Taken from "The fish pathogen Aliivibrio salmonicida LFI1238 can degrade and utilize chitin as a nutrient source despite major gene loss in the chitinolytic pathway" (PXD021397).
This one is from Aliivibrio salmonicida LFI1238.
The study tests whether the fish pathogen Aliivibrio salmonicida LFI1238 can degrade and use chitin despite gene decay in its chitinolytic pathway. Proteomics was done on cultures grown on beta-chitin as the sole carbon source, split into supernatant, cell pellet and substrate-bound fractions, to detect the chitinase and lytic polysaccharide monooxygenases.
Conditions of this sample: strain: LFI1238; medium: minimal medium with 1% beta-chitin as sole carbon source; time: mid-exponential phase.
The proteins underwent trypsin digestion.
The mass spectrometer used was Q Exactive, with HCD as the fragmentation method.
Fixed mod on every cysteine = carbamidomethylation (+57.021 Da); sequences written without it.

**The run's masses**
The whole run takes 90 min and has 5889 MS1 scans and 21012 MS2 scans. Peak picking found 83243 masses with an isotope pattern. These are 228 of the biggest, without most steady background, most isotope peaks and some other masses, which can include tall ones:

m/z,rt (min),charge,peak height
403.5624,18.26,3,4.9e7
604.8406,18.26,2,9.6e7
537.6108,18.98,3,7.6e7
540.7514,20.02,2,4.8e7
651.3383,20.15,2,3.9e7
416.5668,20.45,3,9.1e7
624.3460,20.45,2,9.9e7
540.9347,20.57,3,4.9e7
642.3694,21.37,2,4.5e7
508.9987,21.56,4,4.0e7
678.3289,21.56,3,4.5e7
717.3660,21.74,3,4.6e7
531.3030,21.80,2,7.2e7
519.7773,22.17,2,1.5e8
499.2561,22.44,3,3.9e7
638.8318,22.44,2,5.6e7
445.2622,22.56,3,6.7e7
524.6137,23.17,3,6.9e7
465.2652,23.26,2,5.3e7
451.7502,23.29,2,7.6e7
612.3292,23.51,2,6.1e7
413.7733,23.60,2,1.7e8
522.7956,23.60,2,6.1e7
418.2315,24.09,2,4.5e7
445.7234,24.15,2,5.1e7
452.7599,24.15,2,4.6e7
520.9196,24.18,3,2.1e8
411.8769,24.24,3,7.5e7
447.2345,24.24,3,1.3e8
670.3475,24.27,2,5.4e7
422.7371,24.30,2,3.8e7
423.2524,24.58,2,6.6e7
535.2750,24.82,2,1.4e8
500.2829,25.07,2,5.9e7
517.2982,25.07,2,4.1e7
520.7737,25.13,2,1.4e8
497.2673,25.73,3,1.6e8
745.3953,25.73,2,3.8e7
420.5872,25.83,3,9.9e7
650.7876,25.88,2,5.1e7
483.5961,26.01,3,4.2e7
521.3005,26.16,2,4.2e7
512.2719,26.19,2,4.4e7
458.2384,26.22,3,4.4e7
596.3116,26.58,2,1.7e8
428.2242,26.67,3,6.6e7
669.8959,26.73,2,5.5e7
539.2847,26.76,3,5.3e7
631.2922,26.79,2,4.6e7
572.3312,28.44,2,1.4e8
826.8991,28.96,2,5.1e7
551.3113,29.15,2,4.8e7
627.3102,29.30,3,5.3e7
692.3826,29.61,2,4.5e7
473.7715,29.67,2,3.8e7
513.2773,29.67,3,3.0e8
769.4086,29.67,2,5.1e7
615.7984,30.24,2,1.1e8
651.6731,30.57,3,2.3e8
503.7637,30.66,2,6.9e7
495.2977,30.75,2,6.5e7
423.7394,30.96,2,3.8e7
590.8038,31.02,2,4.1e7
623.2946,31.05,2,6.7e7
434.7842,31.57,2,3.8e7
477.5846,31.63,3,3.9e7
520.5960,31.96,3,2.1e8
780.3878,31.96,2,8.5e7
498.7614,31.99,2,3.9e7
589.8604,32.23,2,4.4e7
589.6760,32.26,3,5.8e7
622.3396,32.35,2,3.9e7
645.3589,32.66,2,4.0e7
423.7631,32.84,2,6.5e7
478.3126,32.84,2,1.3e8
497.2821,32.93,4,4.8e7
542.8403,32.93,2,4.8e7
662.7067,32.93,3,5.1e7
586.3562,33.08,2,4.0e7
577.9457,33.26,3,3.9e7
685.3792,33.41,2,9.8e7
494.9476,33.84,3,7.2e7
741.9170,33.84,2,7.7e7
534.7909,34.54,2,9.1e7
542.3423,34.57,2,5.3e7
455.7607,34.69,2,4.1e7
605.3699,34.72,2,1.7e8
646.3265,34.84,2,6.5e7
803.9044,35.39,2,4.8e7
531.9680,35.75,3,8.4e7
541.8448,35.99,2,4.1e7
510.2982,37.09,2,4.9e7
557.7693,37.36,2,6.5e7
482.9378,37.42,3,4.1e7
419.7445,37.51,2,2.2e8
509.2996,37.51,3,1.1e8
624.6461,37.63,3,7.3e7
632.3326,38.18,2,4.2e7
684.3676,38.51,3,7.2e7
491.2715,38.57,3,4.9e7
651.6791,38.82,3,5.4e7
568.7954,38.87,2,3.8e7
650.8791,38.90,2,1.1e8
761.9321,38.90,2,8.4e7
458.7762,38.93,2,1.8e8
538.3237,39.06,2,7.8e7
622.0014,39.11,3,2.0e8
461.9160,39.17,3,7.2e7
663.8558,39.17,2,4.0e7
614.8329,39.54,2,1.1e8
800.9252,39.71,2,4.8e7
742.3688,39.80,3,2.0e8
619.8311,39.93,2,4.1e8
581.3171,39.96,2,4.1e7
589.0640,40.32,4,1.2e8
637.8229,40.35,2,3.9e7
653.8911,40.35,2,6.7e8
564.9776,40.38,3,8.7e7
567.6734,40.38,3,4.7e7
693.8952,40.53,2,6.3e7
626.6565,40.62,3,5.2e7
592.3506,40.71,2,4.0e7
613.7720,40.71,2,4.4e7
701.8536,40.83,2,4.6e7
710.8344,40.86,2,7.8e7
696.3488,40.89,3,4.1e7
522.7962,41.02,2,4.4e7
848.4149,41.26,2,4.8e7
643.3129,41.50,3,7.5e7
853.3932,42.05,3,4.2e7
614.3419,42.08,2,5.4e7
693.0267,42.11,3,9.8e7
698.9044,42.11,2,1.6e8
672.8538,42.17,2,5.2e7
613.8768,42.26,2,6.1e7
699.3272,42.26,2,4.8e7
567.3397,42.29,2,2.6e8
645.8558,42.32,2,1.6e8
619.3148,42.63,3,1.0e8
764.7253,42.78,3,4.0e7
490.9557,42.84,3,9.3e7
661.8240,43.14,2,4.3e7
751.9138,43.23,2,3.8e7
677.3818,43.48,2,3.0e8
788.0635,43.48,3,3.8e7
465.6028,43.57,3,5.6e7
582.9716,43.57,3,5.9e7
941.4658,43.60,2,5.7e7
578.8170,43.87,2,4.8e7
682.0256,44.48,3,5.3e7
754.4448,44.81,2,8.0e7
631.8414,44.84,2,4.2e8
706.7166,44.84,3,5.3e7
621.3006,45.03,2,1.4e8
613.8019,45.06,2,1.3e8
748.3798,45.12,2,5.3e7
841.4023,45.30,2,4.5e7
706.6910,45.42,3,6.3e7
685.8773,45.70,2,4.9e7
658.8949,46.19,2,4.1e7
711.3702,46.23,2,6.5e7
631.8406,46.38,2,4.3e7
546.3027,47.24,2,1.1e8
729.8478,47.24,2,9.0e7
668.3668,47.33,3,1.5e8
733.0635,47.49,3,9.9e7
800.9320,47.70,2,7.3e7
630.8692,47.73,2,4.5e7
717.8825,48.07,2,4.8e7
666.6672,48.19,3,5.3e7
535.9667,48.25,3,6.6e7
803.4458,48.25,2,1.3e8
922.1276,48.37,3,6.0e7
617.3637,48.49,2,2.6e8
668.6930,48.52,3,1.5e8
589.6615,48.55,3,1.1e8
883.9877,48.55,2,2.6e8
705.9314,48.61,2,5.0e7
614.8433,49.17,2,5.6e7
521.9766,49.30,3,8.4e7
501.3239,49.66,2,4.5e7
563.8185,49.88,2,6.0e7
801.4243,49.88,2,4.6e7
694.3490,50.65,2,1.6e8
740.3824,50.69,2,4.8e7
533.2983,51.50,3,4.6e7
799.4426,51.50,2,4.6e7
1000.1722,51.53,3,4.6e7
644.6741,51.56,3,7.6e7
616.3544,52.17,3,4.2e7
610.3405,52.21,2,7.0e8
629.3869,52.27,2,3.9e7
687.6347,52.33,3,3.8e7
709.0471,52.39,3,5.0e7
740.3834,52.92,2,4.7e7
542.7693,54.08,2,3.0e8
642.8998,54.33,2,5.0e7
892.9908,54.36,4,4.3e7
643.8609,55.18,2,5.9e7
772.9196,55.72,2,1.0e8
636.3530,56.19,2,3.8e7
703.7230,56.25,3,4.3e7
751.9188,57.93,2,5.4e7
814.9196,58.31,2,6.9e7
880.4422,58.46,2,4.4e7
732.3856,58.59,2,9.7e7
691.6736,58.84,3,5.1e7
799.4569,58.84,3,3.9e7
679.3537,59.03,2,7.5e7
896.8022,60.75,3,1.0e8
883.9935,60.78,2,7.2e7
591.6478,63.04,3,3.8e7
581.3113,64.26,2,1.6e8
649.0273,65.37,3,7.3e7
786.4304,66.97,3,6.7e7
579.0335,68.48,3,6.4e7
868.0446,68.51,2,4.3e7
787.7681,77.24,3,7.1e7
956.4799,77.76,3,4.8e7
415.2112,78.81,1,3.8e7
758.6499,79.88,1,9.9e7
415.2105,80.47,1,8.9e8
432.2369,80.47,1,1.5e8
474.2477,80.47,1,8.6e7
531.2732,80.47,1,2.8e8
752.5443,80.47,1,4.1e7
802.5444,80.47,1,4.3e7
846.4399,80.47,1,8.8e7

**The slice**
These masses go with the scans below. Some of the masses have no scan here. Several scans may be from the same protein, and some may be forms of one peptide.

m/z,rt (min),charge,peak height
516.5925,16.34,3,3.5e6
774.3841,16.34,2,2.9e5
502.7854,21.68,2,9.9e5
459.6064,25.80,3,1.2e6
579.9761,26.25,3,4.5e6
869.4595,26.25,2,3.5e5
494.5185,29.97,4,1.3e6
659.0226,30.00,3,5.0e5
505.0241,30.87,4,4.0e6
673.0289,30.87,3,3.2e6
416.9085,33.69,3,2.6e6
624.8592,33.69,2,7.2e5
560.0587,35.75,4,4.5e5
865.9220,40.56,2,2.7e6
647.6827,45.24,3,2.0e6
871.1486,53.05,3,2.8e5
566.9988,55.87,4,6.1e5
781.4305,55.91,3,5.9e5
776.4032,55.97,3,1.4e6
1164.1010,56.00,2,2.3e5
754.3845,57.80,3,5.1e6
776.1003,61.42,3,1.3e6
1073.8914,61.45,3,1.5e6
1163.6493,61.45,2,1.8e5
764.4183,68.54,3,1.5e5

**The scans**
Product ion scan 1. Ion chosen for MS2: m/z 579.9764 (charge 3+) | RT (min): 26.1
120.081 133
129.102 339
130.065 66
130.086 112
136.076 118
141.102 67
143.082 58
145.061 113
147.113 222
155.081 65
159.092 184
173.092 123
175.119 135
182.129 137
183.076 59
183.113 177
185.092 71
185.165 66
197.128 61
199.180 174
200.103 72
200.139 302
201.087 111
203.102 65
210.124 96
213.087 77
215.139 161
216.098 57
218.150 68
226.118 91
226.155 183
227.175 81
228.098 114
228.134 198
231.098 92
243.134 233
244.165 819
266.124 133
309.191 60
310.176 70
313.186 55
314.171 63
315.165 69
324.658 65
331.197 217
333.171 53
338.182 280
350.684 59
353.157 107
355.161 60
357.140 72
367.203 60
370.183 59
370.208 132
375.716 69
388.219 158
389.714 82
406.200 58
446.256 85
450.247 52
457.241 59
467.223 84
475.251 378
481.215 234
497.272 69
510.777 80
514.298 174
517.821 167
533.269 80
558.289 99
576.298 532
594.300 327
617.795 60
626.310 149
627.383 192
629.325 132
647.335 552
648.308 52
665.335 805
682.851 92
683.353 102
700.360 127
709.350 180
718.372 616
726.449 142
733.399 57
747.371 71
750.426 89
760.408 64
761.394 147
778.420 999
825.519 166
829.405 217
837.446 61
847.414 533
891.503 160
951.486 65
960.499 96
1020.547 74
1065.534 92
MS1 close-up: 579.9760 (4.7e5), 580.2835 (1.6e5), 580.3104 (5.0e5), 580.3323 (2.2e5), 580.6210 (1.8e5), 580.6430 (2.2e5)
Candidate peptides:
1. NTHQLALIEAATSGSPK [99%]
Protein: Dihydroorotase (pyrC, B6ER91)
Peak assignments: y1-H2O = 129.10, y1-NH3 = 130.09, internal AA = 143.08, internal SG = 145.06, y1 = 147.11, internal AT-H2O = 155.08, internal AT = 173.09, internal EA-H2O = 183.08, internal SP = 185.09, internal LI-CO = 199.18, internal EA = 201.09, internal IE-CO = 215.14, b2 = 216.10, y2-H2O = 226.16, internal LI = 227.18, internal IE = 243.13, y2 = 244.17, internal HQ = 266.12, y3-H2O = 313.19, y3-NH3 = 314.17, y7-H2O++ = 315.17, b6-NH3++ = 324.66, y3 = 331.20, b6++ = 333.17, y8-H2O++ = 350.68, b3 = 353.16, y4-H2O = 370.21, y4 = 388.22, b7++ = 389.71, b8++ = 446.26, internal HQLA = 450.25, y5-H2O = 457.24, y5 = 475.25, b4 = 481.22, b9++ = 510.78, y6-H2O = 558.29, y6 = 576.30, b5 = 594.30, y7-H2O = 629.33, y7 = 647.34, b6-NH3 = 648.31, b6 = 665.34, y8-H2O = 700.36, y8 = 718.37, a7 = 750.43, b7-H2O = 760.41, b7-NH3 = 761.39, b7 = 778.42, y9-H2O = 829.41, y9 = 847.41, b8 = 891.50, y10 = 960.50, b9 = 1020.55

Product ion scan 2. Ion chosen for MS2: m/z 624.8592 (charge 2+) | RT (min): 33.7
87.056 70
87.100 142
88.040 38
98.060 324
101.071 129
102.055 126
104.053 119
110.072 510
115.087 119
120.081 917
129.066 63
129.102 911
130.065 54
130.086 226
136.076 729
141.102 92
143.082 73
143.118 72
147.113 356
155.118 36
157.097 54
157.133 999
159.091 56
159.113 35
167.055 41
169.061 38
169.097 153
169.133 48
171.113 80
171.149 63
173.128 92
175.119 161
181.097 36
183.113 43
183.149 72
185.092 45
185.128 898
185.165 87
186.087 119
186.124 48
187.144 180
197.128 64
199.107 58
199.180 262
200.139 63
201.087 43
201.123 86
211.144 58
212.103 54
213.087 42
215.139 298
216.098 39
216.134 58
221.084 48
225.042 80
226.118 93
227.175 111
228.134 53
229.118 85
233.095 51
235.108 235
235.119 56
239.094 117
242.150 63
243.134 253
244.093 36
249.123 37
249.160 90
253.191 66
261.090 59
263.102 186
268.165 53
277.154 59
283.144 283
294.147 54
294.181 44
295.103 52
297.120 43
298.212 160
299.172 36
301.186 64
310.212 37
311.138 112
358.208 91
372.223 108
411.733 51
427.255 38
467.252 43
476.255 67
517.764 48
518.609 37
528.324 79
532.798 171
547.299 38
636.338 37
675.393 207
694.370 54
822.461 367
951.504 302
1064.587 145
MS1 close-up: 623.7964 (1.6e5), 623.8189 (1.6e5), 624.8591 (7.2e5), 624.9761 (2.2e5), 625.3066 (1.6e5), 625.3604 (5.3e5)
Candidate peptides:
1. ALLEFFRPQK [99%]
Protein: Cell division topological specificity factor (minE, B6EIV6)
Peak assignments: Q immonium = 101.07, E immonium = 102.06, F immonium = 120.08, y1-H2O = 129.10, y1-NH3 = 130.09, y1 = 147.11, a2 = 157.13, b2 = 185.13, b3 = 298.21, y3 = 372.22, y6++ = 411.73, b4 = 427.26, y7-H2O++ = 467.25, y7++ = 476.26, y4 = 528.32, y8++ = 532.80, y5 = 675.39, y6 = 822.46, y7 = 951.50, y8 = 1064.59

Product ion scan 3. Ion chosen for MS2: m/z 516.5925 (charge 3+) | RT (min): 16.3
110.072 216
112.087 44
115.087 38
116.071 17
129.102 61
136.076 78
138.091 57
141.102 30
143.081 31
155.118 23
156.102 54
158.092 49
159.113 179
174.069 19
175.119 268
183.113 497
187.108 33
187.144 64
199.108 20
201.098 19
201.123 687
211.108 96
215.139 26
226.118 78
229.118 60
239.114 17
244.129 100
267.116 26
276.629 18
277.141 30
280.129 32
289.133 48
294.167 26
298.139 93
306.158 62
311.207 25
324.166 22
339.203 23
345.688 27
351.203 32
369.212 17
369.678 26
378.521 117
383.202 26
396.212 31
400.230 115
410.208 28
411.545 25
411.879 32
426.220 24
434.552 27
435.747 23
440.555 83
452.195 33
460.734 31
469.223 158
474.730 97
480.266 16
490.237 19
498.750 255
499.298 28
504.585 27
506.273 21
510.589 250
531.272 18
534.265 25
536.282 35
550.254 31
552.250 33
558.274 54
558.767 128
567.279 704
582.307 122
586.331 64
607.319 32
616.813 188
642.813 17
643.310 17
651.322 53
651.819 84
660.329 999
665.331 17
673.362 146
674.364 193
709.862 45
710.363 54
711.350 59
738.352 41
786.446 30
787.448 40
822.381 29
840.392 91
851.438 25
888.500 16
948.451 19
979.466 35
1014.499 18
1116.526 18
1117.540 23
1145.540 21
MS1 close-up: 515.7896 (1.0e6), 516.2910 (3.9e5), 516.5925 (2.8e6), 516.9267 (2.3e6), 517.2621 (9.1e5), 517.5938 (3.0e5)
Candidate peptides:
1. EVSVHREEIYMR [99%]
Protein: Translational regulator CsrA (csrA, B6ENI1)
Peak assignments: H immonium = 110.07, R-NH3 immonium = 112.09, Y immonium = 136.08, y1-NH3 = 158.09, internal VS-CO = 159.11, y1 = 175.12, internal VS = 187.11, a2 = 201.12, b2-H2O = 211.11, b2 = 229.12, y2-NH3 = 289.13, internal HR = 294.17, b3-H2O = 298.14, y2 = 306.16, internal SVH = 324.17, b6-H2O++ = 345.69, b7-H2O++ = 410.21, y9+++ = 411.55, y9+++ isotope = 411.88, y10+++ = 440.56, y3-NH3 = 452.20, y3 = 469.22, b8-H2O++ = 474.73, internal SVHR = 480.27, y7-NH3++ = 490.24, y7++ = 498.75, parent-H2O+++ = 510.59, b9-H2O++ = 531.27, b5-H2O = 534.27, internal HREE = 552.25, y8-H2O++ = 558.27, y8-NH3++ = 558.77, y8++ = 567.28, y4 = 582.31, y9++ = 616.81, y10-H2O++ = 651.32, y10-NH3++ = 651.82, y10++ = 660.33, y11++ = 709.86, y11++ isotope = 710.36, y5 = 711.35, y6-H2O = 822.38, y6 = 840.39, b8-H2O = 948.45, y7-NH3 = 979.47, y8-NH3 = 1116.53
Apparently also in the isolation window: AATLSSVPAGR [z=2] - b2 = 143.08, b3 = 244.13, y4 = 400.23, y5 = 499.30, y6 = 586.33, y7 = 673.36, y8 = 786.45

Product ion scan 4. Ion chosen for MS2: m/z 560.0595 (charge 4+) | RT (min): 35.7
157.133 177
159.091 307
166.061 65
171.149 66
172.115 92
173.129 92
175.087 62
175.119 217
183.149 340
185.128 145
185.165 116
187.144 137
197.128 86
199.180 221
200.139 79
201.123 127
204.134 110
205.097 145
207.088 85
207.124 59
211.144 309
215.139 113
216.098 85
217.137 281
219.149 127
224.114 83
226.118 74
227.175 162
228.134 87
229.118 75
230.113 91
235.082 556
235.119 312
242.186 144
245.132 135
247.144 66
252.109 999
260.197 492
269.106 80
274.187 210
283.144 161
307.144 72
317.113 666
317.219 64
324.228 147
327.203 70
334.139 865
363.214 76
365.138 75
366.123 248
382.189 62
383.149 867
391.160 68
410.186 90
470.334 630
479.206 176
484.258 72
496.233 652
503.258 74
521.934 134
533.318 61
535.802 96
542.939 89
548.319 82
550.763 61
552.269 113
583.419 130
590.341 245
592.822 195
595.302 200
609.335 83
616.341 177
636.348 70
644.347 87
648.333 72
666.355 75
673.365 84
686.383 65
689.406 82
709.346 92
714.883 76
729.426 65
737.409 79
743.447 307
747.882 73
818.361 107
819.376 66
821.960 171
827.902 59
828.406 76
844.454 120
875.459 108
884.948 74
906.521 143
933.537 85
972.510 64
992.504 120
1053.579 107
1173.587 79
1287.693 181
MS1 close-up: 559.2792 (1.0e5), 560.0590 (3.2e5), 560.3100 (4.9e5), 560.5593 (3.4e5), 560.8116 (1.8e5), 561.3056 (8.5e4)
Candidate peptides:
1. NHMLVGGIKPHFYCLPILK [99%]
Protein: Dihydroorotase (pyrC, B6ER91)
Peak assignments: internal LP-CO = 183.15, y3++ = 187.14, internal IL-CO = 199.18, internal PH-CO = 207.12, internal LP = 211.14, internal ML-CO = 217.14, a2 = 224.11, internal IL = 227.18, internal GGI = 228.13, b2-NH3 = 235.08, internal PH = 235.12, y2-H2O = 242.19, internal ML = 245.13, b2 = 252.11, y2 = 260.20, internal HM = 269.11, internal LPI = 324.23, internal LVGG = 327.20, internal KPH = 363.21, b3-H2O = 365.14, b3-NH3 = 366.12, internal HML = 382.19, b3 = 383.15, y4 = 470.33, b4-NH3 = 479.21, internal CLPI = 484.26, b4 = 496.23, b14+++ = 552.27, y5 = 583.42, b11++ = 592.82, b5 = 595.30, y10++ = 644.35, b12++ = 666.36, b7 = 709.35, y6 = 743.45, b13++ = 747.88, internal PHFYCL = 818.36, y14++ = 821.96, b14++ = 827.90, b14++ isotope = 828.41, y8 = 1053.58, y10 = 1287.69

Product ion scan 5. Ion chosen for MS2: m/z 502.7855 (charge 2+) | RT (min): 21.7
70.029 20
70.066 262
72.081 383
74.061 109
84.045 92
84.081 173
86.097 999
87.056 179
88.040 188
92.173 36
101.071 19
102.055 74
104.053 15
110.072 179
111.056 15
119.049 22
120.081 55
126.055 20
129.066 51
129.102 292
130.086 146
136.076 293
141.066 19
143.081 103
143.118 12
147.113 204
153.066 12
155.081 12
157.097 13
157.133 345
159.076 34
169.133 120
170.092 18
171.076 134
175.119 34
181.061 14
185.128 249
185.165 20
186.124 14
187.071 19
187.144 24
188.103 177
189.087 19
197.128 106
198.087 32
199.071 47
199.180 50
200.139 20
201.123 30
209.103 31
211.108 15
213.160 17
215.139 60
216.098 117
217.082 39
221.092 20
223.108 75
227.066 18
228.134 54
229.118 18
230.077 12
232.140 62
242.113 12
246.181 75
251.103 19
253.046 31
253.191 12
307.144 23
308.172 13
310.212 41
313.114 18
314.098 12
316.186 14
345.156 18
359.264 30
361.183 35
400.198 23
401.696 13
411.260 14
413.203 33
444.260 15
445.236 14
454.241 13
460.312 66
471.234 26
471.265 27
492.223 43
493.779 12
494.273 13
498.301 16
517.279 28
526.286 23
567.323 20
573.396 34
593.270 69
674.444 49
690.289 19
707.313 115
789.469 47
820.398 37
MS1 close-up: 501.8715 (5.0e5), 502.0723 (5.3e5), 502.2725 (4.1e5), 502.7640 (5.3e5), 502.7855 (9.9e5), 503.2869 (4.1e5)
Candidate peptides:
1. NTDTITLVK [99%]
Protein: Dihydroorotase (pyrC, B6ER91)
Peak assignments: V immonium = 72.08, T immonium = 74.06, K-NH3 immonium = 84.08, L/I immonium = 86.10, a1 = 87.06, D immonium = 88.04, y1-H2O = 129.10, y1-NH3 = 130.09, y1 = 147.11, a2 = 188.10, b2-H2O = 198.09, b2-NH3 = 199.07, b2 = 216.10, y2 = 246.18, b3-H2O = 313.11, b3-NH3 = 314.10, internal TIT = 316.19, y3 = 359.26, y4 = 460.31, parent-H2O++ = 493.78, parent-NH3++ = 494.27, y5 = 573.40, y6 = 674.44, y7 = 789.47
Apparently also in the isolation window: ALINTMEGR [z=2] - y1 = 175.12, b2 = 185.13, y2 = 232.14, y3 = 361.18, y4 = 492.22, y5 = 593.27, y6 = 707.31, y7 = 820.40

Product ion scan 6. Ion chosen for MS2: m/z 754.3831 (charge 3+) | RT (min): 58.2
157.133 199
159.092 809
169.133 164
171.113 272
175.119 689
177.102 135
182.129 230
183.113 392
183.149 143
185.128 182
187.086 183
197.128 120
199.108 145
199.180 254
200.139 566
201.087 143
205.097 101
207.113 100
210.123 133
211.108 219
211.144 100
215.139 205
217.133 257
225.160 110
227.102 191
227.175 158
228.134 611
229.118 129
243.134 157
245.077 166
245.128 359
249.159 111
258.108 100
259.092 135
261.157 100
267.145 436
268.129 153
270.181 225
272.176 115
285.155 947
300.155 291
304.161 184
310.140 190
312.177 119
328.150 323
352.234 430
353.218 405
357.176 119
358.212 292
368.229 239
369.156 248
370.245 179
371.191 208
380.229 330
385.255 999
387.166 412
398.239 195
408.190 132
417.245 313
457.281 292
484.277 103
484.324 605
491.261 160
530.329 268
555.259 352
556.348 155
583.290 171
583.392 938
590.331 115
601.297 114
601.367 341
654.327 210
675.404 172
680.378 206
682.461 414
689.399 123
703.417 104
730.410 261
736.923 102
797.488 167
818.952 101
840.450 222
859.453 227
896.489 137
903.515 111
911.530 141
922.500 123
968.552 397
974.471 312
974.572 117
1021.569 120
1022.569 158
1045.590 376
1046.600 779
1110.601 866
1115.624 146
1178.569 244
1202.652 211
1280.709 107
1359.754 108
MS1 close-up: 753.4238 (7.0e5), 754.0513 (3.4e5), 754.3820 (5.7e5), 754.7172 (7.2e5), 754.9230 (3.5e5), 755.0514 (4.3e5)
Candidate peptides:
1. EAWITPETMSFGNDVVVPIR [99%]
Protein: Dihydroorotase (pyrC, B6ER91)
Peak assignments: W immonium = 159.09, y1 = 175.12, b2 = 201.09, internal TPE-H2O = 310.14, internal TPE = 328.15, y3-NH3 = 368.23, b3-H2O = 369.16, y3 = 385.26, b3 = 387.17, y4 = 484.32, b5-H2O = 583.29, y5 = 583.39, b5 = 601.30, y6 = 682.46, y7 = 797.49, y8 = 911.53, y9 = 968.55, y10 = 1115.62, y11 = 1202.65
Apparently also in the isolation window: LIEQLNELEGFDEEALLER [z=3] - b2 = 227.18, y2 = 304.16, y3 = 417.25, b4 = 484.28, y4 = 530.33, y5 = 601.37, y6 = 730.41, b7 = 840.45, y7 = 859.45, y10 = 1178.57

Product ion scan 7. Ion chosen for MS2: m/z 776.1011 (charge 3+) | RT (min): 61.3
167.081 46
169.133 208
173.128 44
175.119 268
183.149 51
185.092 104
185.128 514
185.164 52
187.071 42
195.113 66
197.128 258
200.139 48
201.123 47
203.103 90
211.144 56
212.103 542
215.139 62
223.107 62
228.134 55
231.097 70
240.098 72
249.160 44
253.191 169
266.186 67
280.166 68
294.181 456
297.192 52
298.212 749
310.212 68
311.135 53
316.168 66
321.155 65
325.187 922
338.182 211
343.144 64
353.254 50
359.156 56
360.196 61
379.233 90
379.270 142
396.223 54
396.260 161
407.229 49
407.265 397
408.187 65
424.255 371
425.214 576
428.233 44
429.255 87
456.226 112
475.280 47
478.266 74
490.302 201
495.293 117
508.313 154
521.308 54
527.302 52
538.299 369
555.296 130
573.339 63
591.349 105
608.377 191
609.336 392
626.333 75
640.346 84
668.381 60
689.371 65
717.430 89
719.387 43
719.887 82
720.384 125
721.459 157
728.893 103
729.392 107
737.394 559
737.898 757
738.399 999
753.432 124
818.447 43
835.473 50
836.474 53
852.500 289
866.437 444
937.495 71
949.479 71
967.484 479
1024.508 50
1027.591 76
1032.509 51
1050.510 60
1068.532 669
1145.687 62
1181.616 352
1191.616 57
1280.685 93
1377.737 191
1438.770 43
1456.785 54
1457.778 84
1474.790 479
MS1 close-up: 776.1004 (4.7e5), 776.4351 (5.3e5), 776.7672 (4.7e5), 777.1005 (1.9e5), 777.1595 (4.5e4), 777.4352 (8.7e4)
Candidate peptides:
1. ALIMPNLVPPVITTEQALSYR [99%]
Protein: Dihydroorotase (pyrC, B6ER91)
Peak assignments: internal VP-CO = 169.13, internal LS-CO = 173.13, y1 = 175.12, internal TT-H2O = 185.09, b2 = 185.13, internal PP = 195.11, internal VP = 197.13, internal NL-CO = 200.14, internal LS = 201.12, internal TT = 203.10, internal PN = 212.10, internal IT = 215.14, internal NL = 228.13, internal TE = 231.10, internal VPP = 294.18, b3 = 298.21, internal LVP = 310.21, y2-NH3 = 321.16, internal PNL = 325.19, y2 = 338.18, internal MPN = 343.14, internal TEQ = 359.16, y6-H2O++ = 360.20, internal LVPP = 407.27, y3-NH3 = 408.19, internal PNLV = 424.26, y3 = 425.21, b4 = 429.26, internal IMPN = 456.23, internal PPVIT = 508.31, internal PNLVP = 521.31, y4 = 538.30, y5 = 609.34, b6 = 640.35, y12++ = 689.37, y6-H2O = 719.39, y13-H2O++ = 728.89, y13-NH3++ = 729.39, y6 = 737.39, y13++ = 737.90, y13++ isotope = 738.40, b7 = 753.43, b8-NH3 = 835.47, b8-NH3 isotope = 836.47, b8 = 852.50, y7 = 866.44, y8-H2O = 949.48, y8 = 967.48, y9 = 1068.53, y10 = 1181.62, y11 = 1280.69, y12 = 1377.74, y13-H2O = 1456.79, y13-H2O isotope = 1457.78, y13 = 1474.79

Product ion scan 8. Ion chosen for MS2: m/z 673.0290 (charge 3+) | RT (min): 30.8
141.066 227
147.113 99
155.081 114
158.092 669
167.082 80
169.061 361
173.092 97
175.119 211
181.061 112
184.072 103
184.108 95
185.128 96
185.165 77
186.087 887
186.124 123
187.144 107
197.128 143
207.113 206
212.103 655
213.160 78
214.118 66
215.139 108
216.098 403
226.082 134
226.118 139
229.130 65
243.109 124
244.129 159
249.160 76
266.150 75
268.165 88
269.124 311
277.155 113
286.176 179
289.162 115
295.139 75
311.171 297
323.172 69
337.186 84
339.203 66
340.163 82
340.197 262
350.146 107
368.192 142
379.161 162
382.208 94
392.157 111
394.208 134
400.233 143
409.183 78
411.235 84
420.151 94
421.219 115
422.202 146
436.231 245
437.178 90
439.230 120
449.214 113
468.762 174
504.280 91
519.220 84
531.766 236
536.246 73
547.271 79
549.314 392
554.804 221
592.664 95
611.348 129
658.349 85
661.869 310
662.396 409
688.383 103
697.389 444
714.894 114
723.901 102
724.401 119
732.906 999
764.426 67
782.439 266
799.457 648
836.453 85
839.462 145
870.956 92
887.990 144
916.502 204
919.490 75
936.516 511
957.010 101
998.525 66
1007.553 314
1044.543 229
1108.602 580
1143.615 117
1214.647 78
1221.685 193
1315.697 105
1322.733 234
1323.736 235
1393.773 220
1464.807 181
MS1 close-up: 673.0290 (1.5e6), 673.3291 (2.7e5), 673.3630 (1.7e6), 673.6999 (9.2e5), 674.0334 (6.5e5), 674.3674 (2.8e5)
Candidate peptides:
1. NAGPNVAATITAHHLLFNR [99%]
Protein: Dihydroorotase (pyrC, B6ER91)
Peak assignments: internal GP = 155.08, a2 = 158.09, b2-NH3 = 169.06, internal AT = 173.09, y1 = 175.12, internal PN-CO = 184.11, b2 = 186.09, internal NV-CO = 186.12, internal TI-CO = 187.14, internal TI-H2O = 197.13, internal PN = 212.10, internal NV = 214.12, internal TI = 215.14, b3-NH3 = 226.08, internal AGP = 226.12, b3 = 243.11, internal AAT = 244.13, internal ATI-H2O = 268.17, internal GPN = 269.12, internal ATI = 286.18, y2 = 289.16, internal PNV = 311.17, b4 = 340.16, internal GPNV = 368.19, internal PNVA = 382.21, y6++ = 400.23, y3 = 436.23, b5-NH3 = 437.18, y7++ = 468.76, y8++ = 504.28, b6-NH3 = 536.25, y4 = 549.31, y9++ = 554.80, y10++ = 611.35, y11++ = 661.87, y5 = 662.40, y12-H2O++ = 688.38, y12++ = 697.39, y13-H2O++ = 723.90, y13-H2O++ isotope = 724.40, y13++ = 732.91, y14++ = 782.44, y6 = 799.46, y15++ = 839.46, y16++ = 887.99, y17++ = 916.50, y7-NH3 = 919.49, y7 = 936.52, y8 = 1007.55, y9 = 1108.60, y10 = 1221.69, y11 = 1322.73, y11 isotope = 1323.74, y12 = 1393.77, y13 = 1464.81
Apparently also in the isolation window: SQYLVITAVGTDRPGISNK [z=3] - y1 = 147.11, b2 = 216.10, b3 = 379.16, y10 = 1044.54, y11 = 1143.62, y12 = 1214.65, y13 = 1315.70

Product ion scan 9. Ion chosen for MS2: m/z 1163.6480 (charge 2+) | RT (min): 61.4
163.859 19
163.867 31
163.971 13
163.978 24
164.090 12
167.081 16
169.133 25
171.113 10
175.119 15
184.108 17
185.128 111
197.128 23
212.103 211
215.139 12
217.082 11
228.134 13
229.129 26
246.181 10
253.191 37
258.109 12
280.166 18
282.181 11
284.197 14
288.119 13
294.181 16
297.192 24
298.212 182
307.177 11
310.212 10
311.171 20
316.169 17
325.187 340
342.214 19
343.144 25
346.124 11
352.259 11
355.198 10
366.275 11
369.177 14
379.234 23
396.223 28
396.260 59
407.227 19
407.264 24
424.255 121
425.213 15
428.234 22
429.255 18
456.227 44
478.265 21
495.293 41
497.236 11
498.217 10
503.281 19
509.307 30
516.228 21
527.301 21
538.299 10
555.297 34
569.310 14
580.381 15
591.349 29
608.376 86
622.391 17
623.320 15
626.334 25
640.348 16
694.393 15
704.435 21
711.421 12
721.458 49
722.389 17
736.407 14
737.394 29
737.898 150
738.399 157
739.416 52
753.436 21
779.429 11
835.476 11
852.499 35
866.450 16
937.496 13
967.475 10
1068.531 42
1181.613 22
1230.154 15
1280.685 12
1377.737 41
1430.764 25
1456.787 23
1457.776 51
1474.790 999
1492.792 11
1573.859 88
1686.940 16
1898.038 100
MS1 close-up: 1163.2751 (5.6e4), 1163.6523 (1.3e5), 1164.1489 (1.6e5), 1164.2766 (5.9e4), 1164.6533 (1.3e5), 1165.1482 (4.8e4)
The same neutral mass as scan 7, at another charge and at about the same time. Recurring here: that scan's y6, y8, y9, y10, y11, y12, y13 and y13++.
Candidate peptides:
1. ALIMPNLVPPVITTEQALSYR [99%]
Protein: Dihydroorotase (pyrC, B6ER91)
Peak assignments: internal VP-CO = 169.13, y1 = 175.12, internal PN-CO = 184.11, b2 = 185.13, internal VP = 197.13, internal PN = 212.10, internal IT = 215.14, internal NL = 228.13, internal EQ = 258.11, internal VPP = 294.18, b3 = 298.21, internal LVP = 310.21, internal PNL = 325.19, internal MPN = 343.14, internal LVPP = 407.26, internal PNLV = 424.26, y3 = 425.21, b4 = 429.26, internal IMPN = 456.23, y4 = 538.30, b6-NH3 = 623.32, b6 = 640.35, b7-NH3 = 736.41, y6 = 737.39, y13++ = 737.90, y13++ isotope = 738.40, b7 = 753.44, b8-NH3 = 835.48, b8 = 852.50, y8 = 967.48, y9 = 1068.53, y10 = 1181.61, y11 = 1280.69, y12 = 1377.74, y13-H2O = 1456.79, y13-NH3 = 1457.78, y13 = 1474.79, y14 = 1573.86, y15 = 1686.94, y17 = 1898.04

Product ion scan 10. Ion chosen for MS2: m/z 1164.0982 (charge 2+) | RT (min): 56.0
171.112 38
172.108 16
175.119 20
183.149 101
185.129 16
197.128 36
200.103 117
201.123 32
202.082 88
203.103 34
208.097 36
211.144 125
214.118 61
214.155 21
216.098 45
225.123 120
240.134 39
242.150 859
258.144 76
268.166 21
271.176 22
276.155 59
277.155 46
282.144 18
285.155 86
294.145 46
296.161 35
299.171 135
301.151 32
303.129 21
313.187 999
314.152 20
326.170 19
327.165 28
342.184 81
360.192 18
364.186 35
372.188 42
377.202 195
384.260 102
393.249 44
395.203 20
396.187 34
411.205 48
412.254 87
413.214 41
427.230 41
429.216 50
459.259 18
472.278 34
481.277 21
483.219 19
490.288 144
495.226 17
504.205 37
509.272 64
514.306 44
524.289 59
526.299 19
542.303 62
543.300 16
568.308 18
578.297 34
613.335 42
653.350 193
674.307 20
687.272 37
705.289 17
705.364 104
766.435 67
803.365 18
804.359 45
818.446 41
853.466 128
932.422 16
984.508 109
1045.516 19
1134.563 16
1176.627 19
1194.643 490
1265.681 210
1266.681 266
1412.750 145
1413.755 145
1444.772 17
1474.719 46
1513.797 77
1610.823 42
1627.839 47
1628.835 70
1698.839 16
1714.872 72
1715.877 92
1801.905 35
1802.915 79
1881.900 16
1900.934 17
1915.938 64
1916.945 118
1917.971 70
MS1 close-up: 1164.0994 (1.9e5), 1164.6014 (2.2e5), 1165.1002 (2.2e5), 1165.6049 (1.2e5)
Candidate peptides:
1. IQAVNSSNTFAPIMSLYLTEK [99%]
Protein: Dihydroorotase (pyrC, B6ER91)
Peak assignments: internal AV = 171.11, internal QA-CO = 172.11, internal PI-CO = 183.15, internal QA = 200.10, internal SL = 201.12, internal NS = 202.08, internal PI = 211.14, internal VN = 214.12, a2 = 214.16, internal NT = 216.10, b2-NH3 = 225.12, b2 = 242.15, y2-H2O = 258.14, y2 = 276.16, internal LY = 277.16, internal AVN = 285.16, b3-NH3 = 296.16, internal QAV = 299.17, internal VNS = 301.15, internal SNT = 303.13, b3 = 313.19, internal PIM = 342.18, internal SLY = 364.19, internal AVNS = 372.19, y3 = 377.20, a4 = 384.26, b4 = 412.25, internal QAVN = 413.21, internal PIMS = 429.22, y4-H2O = 472.28, y4 = 490.29, internal MSLY = 495.23, b5-NH3 = 509.27, b5 = 526.30, internal PIMSL = 542.30, b6 = 613.34, y5 = 653.35, internal PIMSLY = 705.36, y6 = 766.44, y7 = 853.47, y8 = 984.51, y10-H2O = 1176.63, y10 = 1194.64, y11 = 1265.68, y11 isotope = 1266.68, y12 = 1412.75, y12 isotope = 1413.76, y13 = 1513.80, y14-NH3 = 1610.82, y14 = 1627.84, y14 isotope = 1628.84, y15 = 1714.87, y15 isotope = 1715.88, y16 = 1801.91, y17 = 1915.94, y17 isotope = 1916.95

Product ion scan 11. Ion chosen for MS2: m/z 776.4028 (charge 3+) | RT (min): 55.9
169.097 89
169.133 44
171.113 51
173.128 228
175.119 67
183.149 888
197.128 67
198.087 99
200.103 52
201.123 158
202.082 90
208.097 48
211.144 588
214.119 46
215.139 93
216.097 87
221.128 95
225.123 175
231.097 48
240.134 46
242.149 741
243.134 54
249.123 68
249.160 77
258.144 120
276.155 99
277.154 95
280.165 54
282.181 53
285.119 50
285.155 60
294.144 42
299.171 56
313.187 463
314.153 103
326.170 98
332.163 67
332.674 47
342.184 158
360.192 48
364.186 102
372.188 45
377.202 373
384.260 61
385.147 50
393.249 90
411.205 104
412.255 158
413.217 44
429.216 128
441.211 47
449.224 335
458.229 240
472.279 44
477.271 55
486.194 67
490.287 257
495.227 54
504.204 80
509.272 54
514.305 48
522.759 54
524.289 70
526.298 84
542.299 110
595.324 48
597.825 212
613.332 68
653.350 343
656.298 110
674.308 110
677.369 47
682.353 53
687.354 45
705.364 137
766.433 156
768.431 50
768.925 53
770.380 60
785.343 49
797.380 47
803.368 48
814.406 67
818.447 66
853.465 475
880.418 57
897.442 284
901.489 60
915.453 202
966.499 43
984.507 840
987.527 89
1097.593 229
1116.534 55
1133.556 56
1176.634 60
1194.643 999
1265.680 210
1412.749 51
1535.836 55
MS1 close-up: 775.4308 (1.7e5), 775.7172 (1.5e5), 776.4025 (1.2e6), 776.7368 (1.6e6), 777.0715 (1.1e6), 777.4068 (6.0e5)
Same neutral mass as scan 10, in a different charge state and at about the same time. The peaks in common include that scan's y4, y5, y6, y7, y8, y10, y11 and y12.
Candidate peptides:
1. IQAVNSSNTFAPIMSLYLTEK [99%]
Protein: Dihydroorotase (pyrC, B6ER91)
Peak assignments: internal AP = 169.10, internal AV = 171.11, internal SL-CO = 173.13, internal PI-CO = 183.15, internal LT-H2O = 197.13, internal NT-H2O = 198.09, internal QA = 200.10, internal SL = 201.12, internal NS = 202.08, internal PI = 211.14, internal VN = 214.12, internal LT = 215.14, internal NT = 216.10, internal TF-CO = 221.13, b2-NH3 = 225.12, internal TE = 231.10, b2 = 242.15, internal TF = 249.12, internal LY-CO = 249.16, y2-H2O = 258.14, y2 = 276.16, internal LY = 277.15, internal API = 282.18, internal AVN = 285.16, internal QAV = 299.17, b3 = 313.19, internal IMS-H2O = 314.15, internal IMS = 332.16, internal PIM = 342.18, internal SLY = 364.19, internal AVNS = 372.19, y3 = 377.20, a4 = 384.26, b4 = 412.26, internal QAVN = 413.22, internal PIMS = 429.22, y4-H2O = 472.28, internal SLYL = 477.27, y4 = 490.29, internal MSLY = 495.23, b5-NH3 = 509.27, b5 = 526.30, internal PIMSL = 542.30, b6-H2O = 595.32, y10++ = 597.83, b6 = 613.33, y5 = 653.35, b7-H2O = 682.35, internal PIMSLY = 705.36, y6 = 766.43, b8-NH3 = 797.38, b8 = 814.41, y7 = 853.47, b9-H2O = 897.44, b9 = 915.45, y8-H2O = 966.50, y8 = 984.51, y9 = 1097.59, b11-NH3 = 1116.53, b11 = 1133.56, y10-H2O = 1176.63, y10 = 1194.64, y11 = 1265.68, y12 = 1412.75

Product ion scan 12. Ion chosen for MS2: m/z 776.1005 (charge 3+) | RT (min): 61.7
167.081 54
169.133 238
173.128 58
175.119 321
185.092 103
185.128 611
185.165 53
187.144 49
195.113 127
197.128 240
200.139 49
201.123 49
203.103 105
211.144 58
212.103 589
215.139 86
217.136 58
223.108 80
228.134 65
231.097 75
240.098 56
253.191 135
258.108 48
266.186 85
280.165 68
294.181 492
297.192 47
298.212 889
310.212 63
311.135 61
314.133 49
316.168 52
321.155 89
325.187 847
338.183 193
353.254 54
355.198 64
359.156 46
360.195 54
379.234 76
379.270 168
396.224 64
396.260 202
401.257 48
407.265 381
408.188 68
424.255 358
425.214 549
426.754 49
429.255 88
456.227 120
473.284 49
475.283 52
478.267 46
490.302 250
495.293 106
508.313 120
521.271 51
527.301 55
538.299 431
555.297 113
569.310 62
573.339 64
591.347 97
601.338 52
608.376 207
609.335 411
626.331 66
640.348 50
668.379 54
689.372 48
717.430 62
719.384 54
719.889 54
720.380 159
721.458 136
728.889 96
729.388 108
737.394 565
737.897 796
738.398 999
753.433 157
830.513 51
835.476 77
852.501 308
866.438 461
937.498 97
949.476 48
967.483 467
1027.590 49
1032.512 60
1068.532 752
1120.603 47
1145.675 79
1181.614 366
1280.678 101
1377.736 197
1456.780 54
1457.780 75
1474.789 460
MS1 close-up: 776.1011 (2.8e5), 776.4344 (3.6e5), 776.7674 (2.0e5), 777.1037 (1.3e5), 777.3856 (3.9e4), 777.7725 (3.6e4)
Same neutral mass as scan 9, in a different charge state and at about the same time. The peaks in common include that scan's y6, y8, y9, y10, y11, y12, y13 and y13++.
Candidate peptides:
1. ALIMPNLVPPVITTEQALSYR [99%]
Protein: Dihydroorotase (pyrC, B6ER91)
Peak assignments: internal VP-CO = 169.13, internal LS-CO = 173.13, y1 = 175.12, internal TT-H2O = 185.09, b2 = 185.13, internal IT-CO = 187.14, internal PP = 195.11, internal VP = 197.13, internal NL-CO = 200.14, internal LS = 201.12, internal TT = 203.10, internal PN = 212.10, internal IT = 215.14, internal NL = 228.13, internal TE = 231.10, internal EQ-H2O = 240.10, internal EQ = 258.11, internal VPP = 294.18, b3 = 298.21, internal LVP = 310.21, y2-NH3 = 321.16, internal PNL = 325.19, y2 = 338.18, internal TEQ = 359.16, y6-H2O++ = 360.20, a4 = 401.26, internal LVPP = 407.27, y3-NH3 = 408.19, internal PNLV = 424.26, y3 = 425.21, b4 = 429.26, internal IMPN = 456.23, internal PPVIT = 508.31, y4-NH3 = 521.27, y4 = 538.30, y5 = 609.34, b6 = 640.35, y12++ = 689.37, y6-H2O = 719.38, y13-H2O++ = 728.89, y13-NH3++ = 729.39, y6 = 737.39, y13++ = 737.90, y13++ isotope = 738.40, b7 = 753.43, b8-NH3 = 835.48, b8 = 852.50, y7 = 866.44, y8-H2O = 949.48, y8 = 967.48, y9 = 1068.53, b11 = 1145.68, y10 = 1181.61, y11 = 1280.68, y12 = 1377.74, y13-H2O = 1456.78, y13-H2O isotope = 1457.78, y13 = 1474.79

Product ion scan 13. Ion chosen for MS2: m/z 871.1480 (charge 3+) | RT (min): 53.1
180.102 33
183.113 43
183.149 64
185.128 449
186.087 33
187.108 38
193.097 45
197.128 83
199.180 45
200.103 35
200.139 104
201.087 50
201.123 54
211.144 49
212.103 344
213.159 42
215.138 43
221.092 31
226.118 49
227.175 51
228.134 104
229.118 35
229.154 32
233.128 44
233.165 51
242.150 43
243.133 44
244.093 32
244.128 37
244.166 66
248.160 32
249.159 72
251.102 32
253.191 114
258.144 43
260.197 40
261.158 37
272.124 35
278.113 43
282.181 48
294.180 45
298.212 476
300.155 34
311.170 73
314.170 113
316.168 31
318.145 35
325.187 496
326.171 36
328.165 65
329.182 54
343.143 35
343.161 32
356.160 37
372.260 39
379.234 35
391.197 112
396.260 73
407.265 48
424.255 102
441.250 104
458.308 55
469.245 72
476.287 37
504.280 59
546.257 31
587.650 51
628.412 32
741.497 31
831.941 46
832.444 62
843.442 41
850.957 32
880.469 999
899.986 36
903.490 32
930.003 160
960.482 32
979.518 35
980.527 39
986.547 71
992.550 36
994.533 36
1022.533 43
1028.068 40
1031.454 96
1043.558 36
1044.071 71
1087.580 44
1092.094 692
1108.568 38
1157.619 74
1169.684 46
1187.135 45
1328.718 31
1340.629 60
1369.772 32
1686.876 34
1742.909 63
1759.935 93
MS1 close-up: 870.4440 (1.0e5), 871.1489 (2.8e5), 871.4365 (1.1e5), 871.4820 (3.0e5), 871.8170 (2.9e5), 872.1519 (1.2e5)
Against scan 7, this peptide measures about 285.14 Da heavier. Shared peaks include scan 7's b2 and b3. Moved by the same mass, divided by the ion's charge: that scan's y6 to 1022.53 (y8 here), y12++ to 831.94 (y14++ here), y13 to 1759.94 (y15 here), y13++ to 880.47 (y15++ here).
Candidate peptides:
1. ALIMPNLVPPVITTEQALSYRER [90%]
Protein: Dihydroorotase (pyrC, B6ER91)
Peak assignments: b2 = 185.13, internal VPP = 294.18, b3 = 298.21, internal PNL = 325.19, internal MPN = 343.14, internal LVPP = 407.27, internal PNLV = 424.26, y14++ = 831.94, y14++ isotope = 832.44, y15++ = 880.47, y16++ = 930.00, y17++ = 986.55, y8 = 1022.53, y18++ = 1043.56, y19++ = 1092.09, y20++ = 1157.62, y15-NH3 = 1742.91, y15 = 1759.94

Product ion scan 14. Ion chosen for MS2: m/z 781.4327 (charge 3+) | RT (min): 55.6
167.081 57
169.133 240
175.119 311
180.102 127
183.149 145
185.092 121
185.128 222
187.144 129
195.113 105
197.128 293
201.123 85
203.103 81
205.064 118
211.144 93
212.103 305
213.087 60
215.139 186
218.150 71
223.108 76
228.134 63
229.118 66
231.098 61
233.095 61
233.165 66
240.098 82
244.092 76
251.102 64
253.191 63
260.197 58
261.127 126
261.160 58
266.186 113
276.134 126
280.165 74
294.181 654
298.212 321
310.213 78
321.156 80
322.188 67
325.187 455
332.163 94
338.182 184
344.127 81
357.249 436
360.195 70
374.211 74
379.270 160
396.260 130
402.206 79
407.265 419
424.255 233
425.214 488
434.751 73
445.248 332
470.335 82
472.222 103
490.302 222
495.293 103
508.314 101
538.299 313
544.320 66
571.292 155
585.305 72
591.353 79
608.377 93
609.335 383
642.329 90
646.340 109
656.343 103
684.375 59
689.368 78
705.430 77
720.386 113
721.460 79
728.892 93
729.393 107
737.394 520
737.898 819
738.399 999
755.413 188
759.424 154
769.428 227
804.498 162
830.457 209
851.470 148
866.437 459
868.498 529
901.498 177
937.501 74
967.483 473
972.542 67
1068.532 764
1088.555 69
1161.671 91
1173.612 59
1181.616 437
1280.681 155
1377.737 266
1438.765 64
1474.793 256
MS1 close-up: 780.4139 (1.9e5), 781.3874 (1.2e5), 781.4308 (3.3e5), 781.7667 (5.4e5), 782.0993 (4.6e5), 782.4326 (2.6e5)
Relative to scan 7, the neutral mass is about 15.99 Da heavier. Recurring here: that scan's y8, y9, y10, y11, y12, y12++, y13 and y13++. Shifted by that mass: scan 7's b4 to 445.25, b6 to 656.34, b7 to 769.43, b8 to 868.50.
Candidate peptides:
1. ALIM(ox)PNLVPPVITTEQALSYR [99%]
Protein: Dihydroorotase (pyrC, B6ER91)
Peak assignments: internal VP-CO = 169.13, y1 = 175.12, internal TT-H2O = 185.09, b2 = 185.13, internal IT-CO = 187.14, internal PP = 195.11, internal VP = 197.13, internal LS = 201.12, internal TT = 203.10, internal PN = 212.10, internal TE-H2O = 213.09, internal IT = 215.14, internal SY-CO = 223.11, internal NL = 228.13, internal TE = 231.10, internal SY = 251.10, internal IM(ox) = 261.13, internal VPP = 294.18, b3 = 298.21, internal LVP = 310.21, y2-NH3 = 321.16, internal PNL = 325.19, y2 = 338.18, y6-H2O++ = 360.20, internal LIM(ox) = 374.21, internal LVPP = 407.27, internal PNLV = 424.26, y3 = 425.21, b4 = 445.25, internal IM(ox)PN = 472.22, internal PPVIT = 508.31, y4 = 538.30, y5 = 609.34, b6 = 656.34, y12++ = 689.37, b7-CH4SO = 705.43, y13-H2O++ = 728.89, y13-H2O++ isotope = 729.39, y6 = 737.39, y13++ = 737.90, y13++ isotope = 738.40, b7 = 769.43, b8-CH4SO = 804.50, b8-NH3 = 851.47, y7 = 866.44, b8 = 868.50, y8 = 967.48, y9 = 1068.53, b11 = 1161.67, y10 = 1181.62, y11 = 1280.68, y12 = 1377.74, y13 = 1474.79

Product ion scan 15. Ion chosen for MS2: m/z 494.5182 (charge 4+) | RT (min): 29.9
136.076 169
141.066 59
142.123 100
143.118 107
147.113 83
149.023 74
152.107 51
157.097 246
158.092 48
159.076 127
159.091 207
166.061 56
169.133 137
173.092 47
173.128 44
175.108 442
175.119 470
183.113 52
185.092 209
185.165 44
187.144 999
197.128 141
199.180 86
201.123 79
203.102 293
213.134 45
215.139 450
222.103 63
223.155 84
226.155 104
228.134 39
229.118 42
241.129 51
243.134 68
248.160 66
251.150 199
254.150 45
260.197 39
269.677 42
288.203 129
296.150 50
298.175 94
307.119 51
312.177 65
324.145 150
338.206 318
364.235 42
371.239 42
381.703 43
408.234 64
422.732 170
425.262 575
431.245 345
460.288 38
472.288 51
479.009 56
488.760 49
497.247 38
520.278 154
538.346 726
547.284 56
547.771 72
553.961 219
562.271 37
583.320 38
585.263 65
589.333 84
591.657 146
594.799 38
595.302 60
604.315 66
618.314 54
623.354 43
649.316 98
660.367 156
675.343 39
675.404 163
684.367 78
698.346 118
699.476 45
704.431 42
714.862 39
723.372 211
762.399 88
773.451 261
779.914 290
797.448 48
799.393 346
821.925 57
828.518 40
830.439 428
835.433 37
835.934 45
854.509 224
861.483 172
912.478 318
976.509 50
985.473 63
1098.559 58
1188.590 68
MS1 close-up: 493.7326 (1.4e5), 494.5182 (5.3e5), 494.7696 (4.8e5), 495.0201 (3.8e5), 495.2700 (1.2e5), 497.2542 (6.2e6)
Candidate peptides:
1. TTLTITRPDDWHLHLR [99%]
Protein: Dihydroorotase (pyrC, B6ER91)
Peak assignments: y1-NH3 = 158.09, W immonium = 159.09, a2 = 175.11, y1 = 175.12, b2-H2O = 185.09, internal TL-CO = 187.14, internal TL-H2O = 197.13, b2 = 203.10, y3++ = 213.13, internal TL = 215.14, internal HL-CO = 223.16, internal HL = 251.15, y4++ = 269.68, y2 = 288.20, internal WH-CO = 296.15, b3-H2O = 298.18, internal WH = 324.15, y5++ = 338.21, internal LHL = 364.24, internal ITR = 371.24, y3-NH3 = 408.23, y6-NH3++ = 422.73, y3 = 425.26, y6++ = 431.25, internal TITR = 472.29, y7++ = 488.76, y12+++ = 520.28, y4 = 538.35, y13+++ = 553.96, y14+++ = 591.66, y9++ = 594.80, y5 = 675.40, y11-NH3++ = 714.86, y11++ = 723.37, y12++ = 779.91, y13-NH3++ = 821.93, y13++ = 830.44, b14-H2O++ = 835.43, b14-H2O++ isotope = 835.93, y6 = 861.48, y7 = 976.51, y9 = 1188.59

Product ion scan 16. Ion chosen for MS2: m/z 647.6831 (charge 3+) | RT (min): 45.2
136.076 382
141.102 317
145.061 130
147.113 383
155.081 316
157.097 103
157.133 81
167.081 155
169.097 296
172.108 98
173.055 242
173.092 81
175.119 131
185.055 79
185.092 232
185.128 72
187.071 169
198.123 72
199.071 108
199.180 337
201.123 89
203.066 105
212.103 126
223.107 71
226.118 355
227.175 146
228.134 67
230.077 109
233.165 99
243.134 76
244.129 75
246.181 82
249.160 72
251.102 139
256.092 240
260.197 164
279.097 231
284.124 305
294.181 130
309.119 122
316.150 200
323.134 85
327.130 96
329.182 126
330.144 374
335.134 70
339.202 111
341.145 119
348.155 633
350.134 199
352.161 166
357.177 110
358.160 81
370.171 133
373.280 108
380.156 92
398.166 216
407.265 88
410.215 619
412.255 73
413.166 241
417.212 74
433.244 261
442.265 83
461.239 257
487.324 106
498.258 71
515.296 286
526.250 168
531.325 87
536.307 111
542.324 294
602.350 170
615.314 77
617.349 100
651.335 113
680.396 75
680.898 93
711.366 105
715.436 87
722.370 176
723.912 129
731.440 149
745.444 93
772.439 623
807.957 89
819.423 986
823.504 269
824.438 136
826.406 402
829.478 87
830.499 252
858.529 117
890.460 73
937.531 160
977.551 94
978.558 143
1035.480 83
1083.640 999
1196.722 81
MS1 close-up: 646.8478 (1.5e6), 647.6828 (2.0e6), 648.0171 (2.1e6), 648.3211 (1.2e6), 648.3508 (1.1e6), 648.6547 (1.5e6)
Candidate peptides:
1. N(deam)GGPAPSYLPQLKEDILK [98%]
Protein: Cell division topological specificity factor (minE, B6EIV6)
Peak assignments: Y immonium = 136.08, a2 = 145.06, y1 = 147.11, b2 = 173.06, internal GGP = 212.10, internal GPA = 226.12, b3 = 230.08, y2 = 260.20, b4-H2O = 309.12, b4 = 327.13, internal PSY-H2O = 330.14, internal LPQ = 339.20, internal PSY = 348.16, internal EDI = 358.16, a5 = 370.17, y3 = 373.28, b5-H2O = 380.16, b5 = 398.17, internal PSYL = 461.24, y9++ = 542.32, y5 = 617.35, y11++ = 680.40, y11++ isotope = 680.90, internal PQLKED = 711.37, y12++ = 723.91, y6 = 745.44, y13++ = 772.44, y14++ = 807.96, y7 = 858.53, y9 = 1083.64, y10 = 1196.72

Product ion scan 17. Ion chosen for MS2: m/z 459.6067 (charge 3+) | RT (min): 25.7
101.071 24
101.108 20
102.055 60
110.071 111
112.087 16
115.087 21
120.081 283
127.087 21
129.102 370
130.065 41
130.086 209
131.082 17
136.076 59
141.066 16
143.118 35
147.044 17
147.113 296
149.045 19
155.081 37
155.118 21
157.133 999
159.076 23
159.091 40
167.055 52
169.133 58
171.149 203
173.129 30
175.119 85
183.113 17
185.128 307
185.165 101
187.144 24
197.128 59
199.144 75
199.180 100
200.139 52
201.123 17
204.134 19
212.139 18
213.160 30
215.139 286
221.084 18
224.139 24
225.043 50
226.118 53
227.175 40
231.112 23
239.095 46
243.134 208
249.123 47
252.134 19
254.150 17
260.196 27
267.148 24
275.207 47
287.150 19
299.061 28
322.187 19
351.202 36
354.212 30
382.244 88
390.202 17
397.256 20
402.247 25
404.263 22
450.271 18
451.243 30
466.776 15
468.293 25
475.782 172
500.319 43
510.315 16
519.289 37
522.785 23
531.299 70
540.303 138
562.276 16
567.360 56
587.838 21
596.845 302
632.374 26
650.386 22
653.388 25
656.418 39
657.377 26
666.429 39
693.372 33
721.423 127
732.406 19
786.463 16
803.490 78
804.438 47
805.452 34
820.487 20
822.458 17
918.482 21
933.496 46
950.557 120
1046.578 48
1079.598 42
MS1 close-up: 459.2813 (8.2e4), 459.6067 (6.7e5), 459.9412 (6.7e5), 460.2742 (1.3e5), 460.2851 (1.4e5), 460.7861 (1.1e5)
Relative to scan 2, the neutral mass is about 128.09 Da heavier. Shared peaks include scan 2's b2 and y1. Moved by the same mass, divided by the ion's charge: that scan's y3 to 500.32 (y4 here), y4 to 656.42 (y5 here), y5 to 803.49 (y6 here), y6 to 950.56 (y7 here), y6++ to 475.78 (y7++ here).
Candidate peptides:
1. ALLEFFRPQKK [99%]
Protein: Cell division topological specificity factor (minE, B6EIV6)
Peak assignments: Q immonium = 101.07, K immonium = 101.11, E immonium = 102.06, R-NH3 immonium = 112.09, F immonium = 120.08, y1-H2O = 129.10, y1-NH3 = 130.09, y1 = 147.11, a2 = 157.13, b2 = 185.13, internal LL-CO = 199.18, internal LE-CO = 215.14, internal PQ = 226.12, internal LL = 227.18, internal LE = 243.13, y2 = 275.21, internal PQK = 354.21, internal LEF = 390.20, y6++ = 402.25, internal FFR = 451.24, y7++ = 475.78, y4 = 500.32, internal RPQK = 510.32, y8-H2O++ = 531.30, y8++ = 540.30, y9-H2O++ = 587.84, y9++ = 596.85, y10++ = 653.39, y5 = 656.42, y6-NH3 = 786.46, y6 = 803.49, y7 = 950.56, y8 = 1079.60
Apparently also in the isolation window: VVATVVGFK [z=2] - b2 = 199.14, y3 = 351.20, y4 = 450.27, y6 = 650.39, y7 = 721.42, y8 = 820.49

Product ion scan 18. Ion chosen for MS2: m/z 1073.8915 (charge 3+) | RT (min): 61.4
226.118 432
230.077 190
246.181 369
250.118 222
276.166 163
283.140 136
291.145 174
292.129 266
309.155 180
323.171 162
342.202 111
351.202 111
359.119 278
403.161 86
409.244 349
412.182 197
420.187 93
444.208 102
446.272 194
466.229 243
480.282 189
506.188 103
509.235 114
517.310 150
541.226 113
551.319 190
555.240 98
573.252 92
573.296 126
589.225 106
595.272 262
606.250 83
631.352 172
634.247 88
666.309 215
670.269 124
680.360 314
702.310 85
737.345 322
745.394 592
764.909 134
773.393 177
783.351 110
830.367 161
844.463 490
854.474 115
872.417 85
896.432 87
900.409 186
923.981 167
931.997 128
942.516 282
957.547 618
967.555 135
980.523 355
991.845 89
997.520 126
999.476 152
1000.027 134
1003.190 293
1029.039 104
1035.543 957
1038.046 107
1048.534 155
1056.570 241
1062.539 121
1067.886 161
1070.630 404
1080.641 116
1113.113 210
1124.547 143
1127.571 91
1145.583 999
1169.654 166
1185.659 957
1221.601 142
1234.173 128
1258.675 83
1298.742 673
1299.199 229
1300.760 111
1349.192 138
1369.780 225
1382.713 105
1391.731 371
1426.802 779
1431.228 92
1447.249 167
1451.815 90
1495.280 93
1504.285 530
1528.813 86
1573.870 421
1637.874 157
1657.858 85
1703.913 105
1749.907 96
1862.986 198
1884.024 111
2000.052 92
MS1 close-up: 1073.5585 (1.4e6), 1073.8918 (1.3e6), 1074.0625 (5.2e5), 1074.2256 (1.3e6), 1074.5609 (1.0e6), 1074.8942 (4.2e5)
Candidate peptides: no reliable match
A peptide near this m/z would explain some peaks: TINDEFGAIDILVNNAGITR [z=2] - y2 = 276.17, b4 = 444.21, y4 = 446.27, y5 = 517.31, b5 = 573.25, y6 = 631.35, y7 = 745.39, y8 = 844.46, y9 = 957.55, y10 = 1070.63, y11 = 1185.66, y12 = 1298.74, y13 = 1369.78, y14 = 1426.80, y15 = 1573.87

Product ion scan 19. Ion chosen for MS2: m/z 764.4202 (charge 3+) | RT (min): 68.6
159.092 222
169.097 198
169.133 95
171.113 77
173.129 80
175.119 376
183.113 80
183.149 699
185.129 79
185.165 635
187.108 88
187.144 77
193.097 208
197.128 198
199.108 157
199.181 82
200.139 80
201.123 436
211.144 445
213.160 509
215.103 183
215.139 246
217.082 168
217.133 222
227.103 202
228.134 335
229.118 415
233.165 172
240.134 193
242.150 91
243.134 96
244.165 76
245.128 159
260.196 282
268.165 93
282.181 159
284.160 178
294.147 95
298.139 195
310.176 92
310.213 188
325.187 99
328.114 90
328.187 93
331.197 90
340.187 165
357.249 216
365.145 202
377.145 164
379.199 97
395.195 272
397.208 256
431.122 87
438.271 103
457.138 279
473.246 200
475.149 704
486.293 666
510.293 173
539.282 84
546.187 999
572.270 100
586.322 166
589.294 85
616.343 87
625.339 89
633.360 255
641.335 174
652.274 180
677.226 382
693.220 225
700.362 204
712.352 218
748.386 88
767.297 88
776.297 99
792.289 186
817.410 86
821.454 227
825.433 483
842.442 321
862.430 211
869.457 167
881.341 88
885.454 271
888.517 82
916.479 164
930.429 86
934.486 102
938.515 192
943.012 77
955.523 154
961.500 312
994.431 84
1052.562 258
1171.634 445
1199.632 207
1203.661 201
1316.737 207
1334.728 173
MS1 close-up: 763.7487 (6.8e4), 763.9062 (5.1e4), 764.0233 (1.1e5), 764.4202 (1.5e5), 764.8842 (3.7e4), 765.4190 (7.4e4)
Candidate peptides:
1. EKTFLDTVLAPIVNDFPELK isolated at M+2 [90%]
Protein: Dihydroorotase (pyrC, B6ER91)
Peak assignments: b2-H2O = 240.13, y2 = 260.20, b5++ = 310.18, a3 = 331.20, y4 = 486.29, y10++ = 586.32, y5 = 633.36, y6 = 748.39, b7-H2O = 817.41, y7 = 862.43, b8-H2O = 916.48, b8 = 934.49, y8 = 961.50, y10 = 1171.63

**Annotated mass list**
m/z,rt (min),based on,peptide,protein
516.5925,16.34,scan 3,EVSVHREEIYMR,csrA
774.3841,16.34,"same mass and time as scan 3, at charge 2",EVSVHREEIYMR,csrA
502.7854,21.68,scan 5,NTDTITLVK,pyrC
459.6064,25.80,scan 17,ALLEFFRPQKK,minE
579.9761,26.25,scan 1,NTHQLALIEAATSGSPK,pyrC
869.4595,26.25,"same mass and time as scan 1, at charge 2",NTHQLALIEAATSGSPK,pyrC
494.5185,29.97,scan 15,TTLTITRPDDWHLHLR,pyrC
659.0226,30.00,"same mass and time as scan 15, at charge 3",TTLTITRPDDWHLHLR,pyrC
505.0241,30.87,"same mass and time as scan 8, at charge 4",NAGPNVAATITAHHLLFNR,pyrC
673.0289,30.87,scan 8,NAGPNVAATITAHHLLFNR,pyrC
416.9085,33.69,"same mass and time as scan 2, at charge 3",ALLEFFRPQK,minE
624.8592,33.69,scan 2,ALLEFFRPQK,minE
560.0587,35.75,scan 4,NHMLVGGIKPHFYCLPILK,pyrC
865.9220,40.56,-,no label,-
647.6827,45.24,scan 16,N(deam)GGPAPSYLPQLKEDILK,minE
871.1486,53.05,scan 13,ALIMPNLVPPVITTEQALSYRER,pyrC
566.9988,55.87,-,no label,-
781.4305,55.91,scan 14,ALIM(ox)PNLVPPVITTEQALSYR,pyrC
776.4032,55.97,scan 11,IQAVNSSNTFAPIMSLYLTEK,pyrC
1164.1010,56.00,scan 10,IQAVNSSNTFAPIMSLYLTEK,pyrC
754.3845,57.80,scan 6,EAWITPETMSFGNDVVVPIR,pyrC
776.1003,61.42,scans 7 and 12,ALIMPNLVPPVITTEQALSYR,pyrC
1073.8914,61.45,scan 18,no label,-
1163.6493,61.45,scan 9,ALIMPNLVPPVITTEQALSYR,pyrC
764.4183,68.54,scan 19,EKTFLDTVLAPIVNDFPELK isolated at M+2,pyrC

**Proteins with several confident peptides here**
- Scans 1, 4, 5, 6, 7, 8, 9, 10, 11, 12, 13, 14, 15 and 19: 10 peptides of Dihydroorotase (pyrC, B6ER91). These scans cover residues 2-17, 36-79, 149-168, 185-222, 224-240 and 304-332 of its 342 residues.
- Scans 2, 16 and 17: 3 peptides of Cell division topological specificity factor (minE, B6EIV6). These scans cover residues 2-12 and 31-48 of its 86 residues.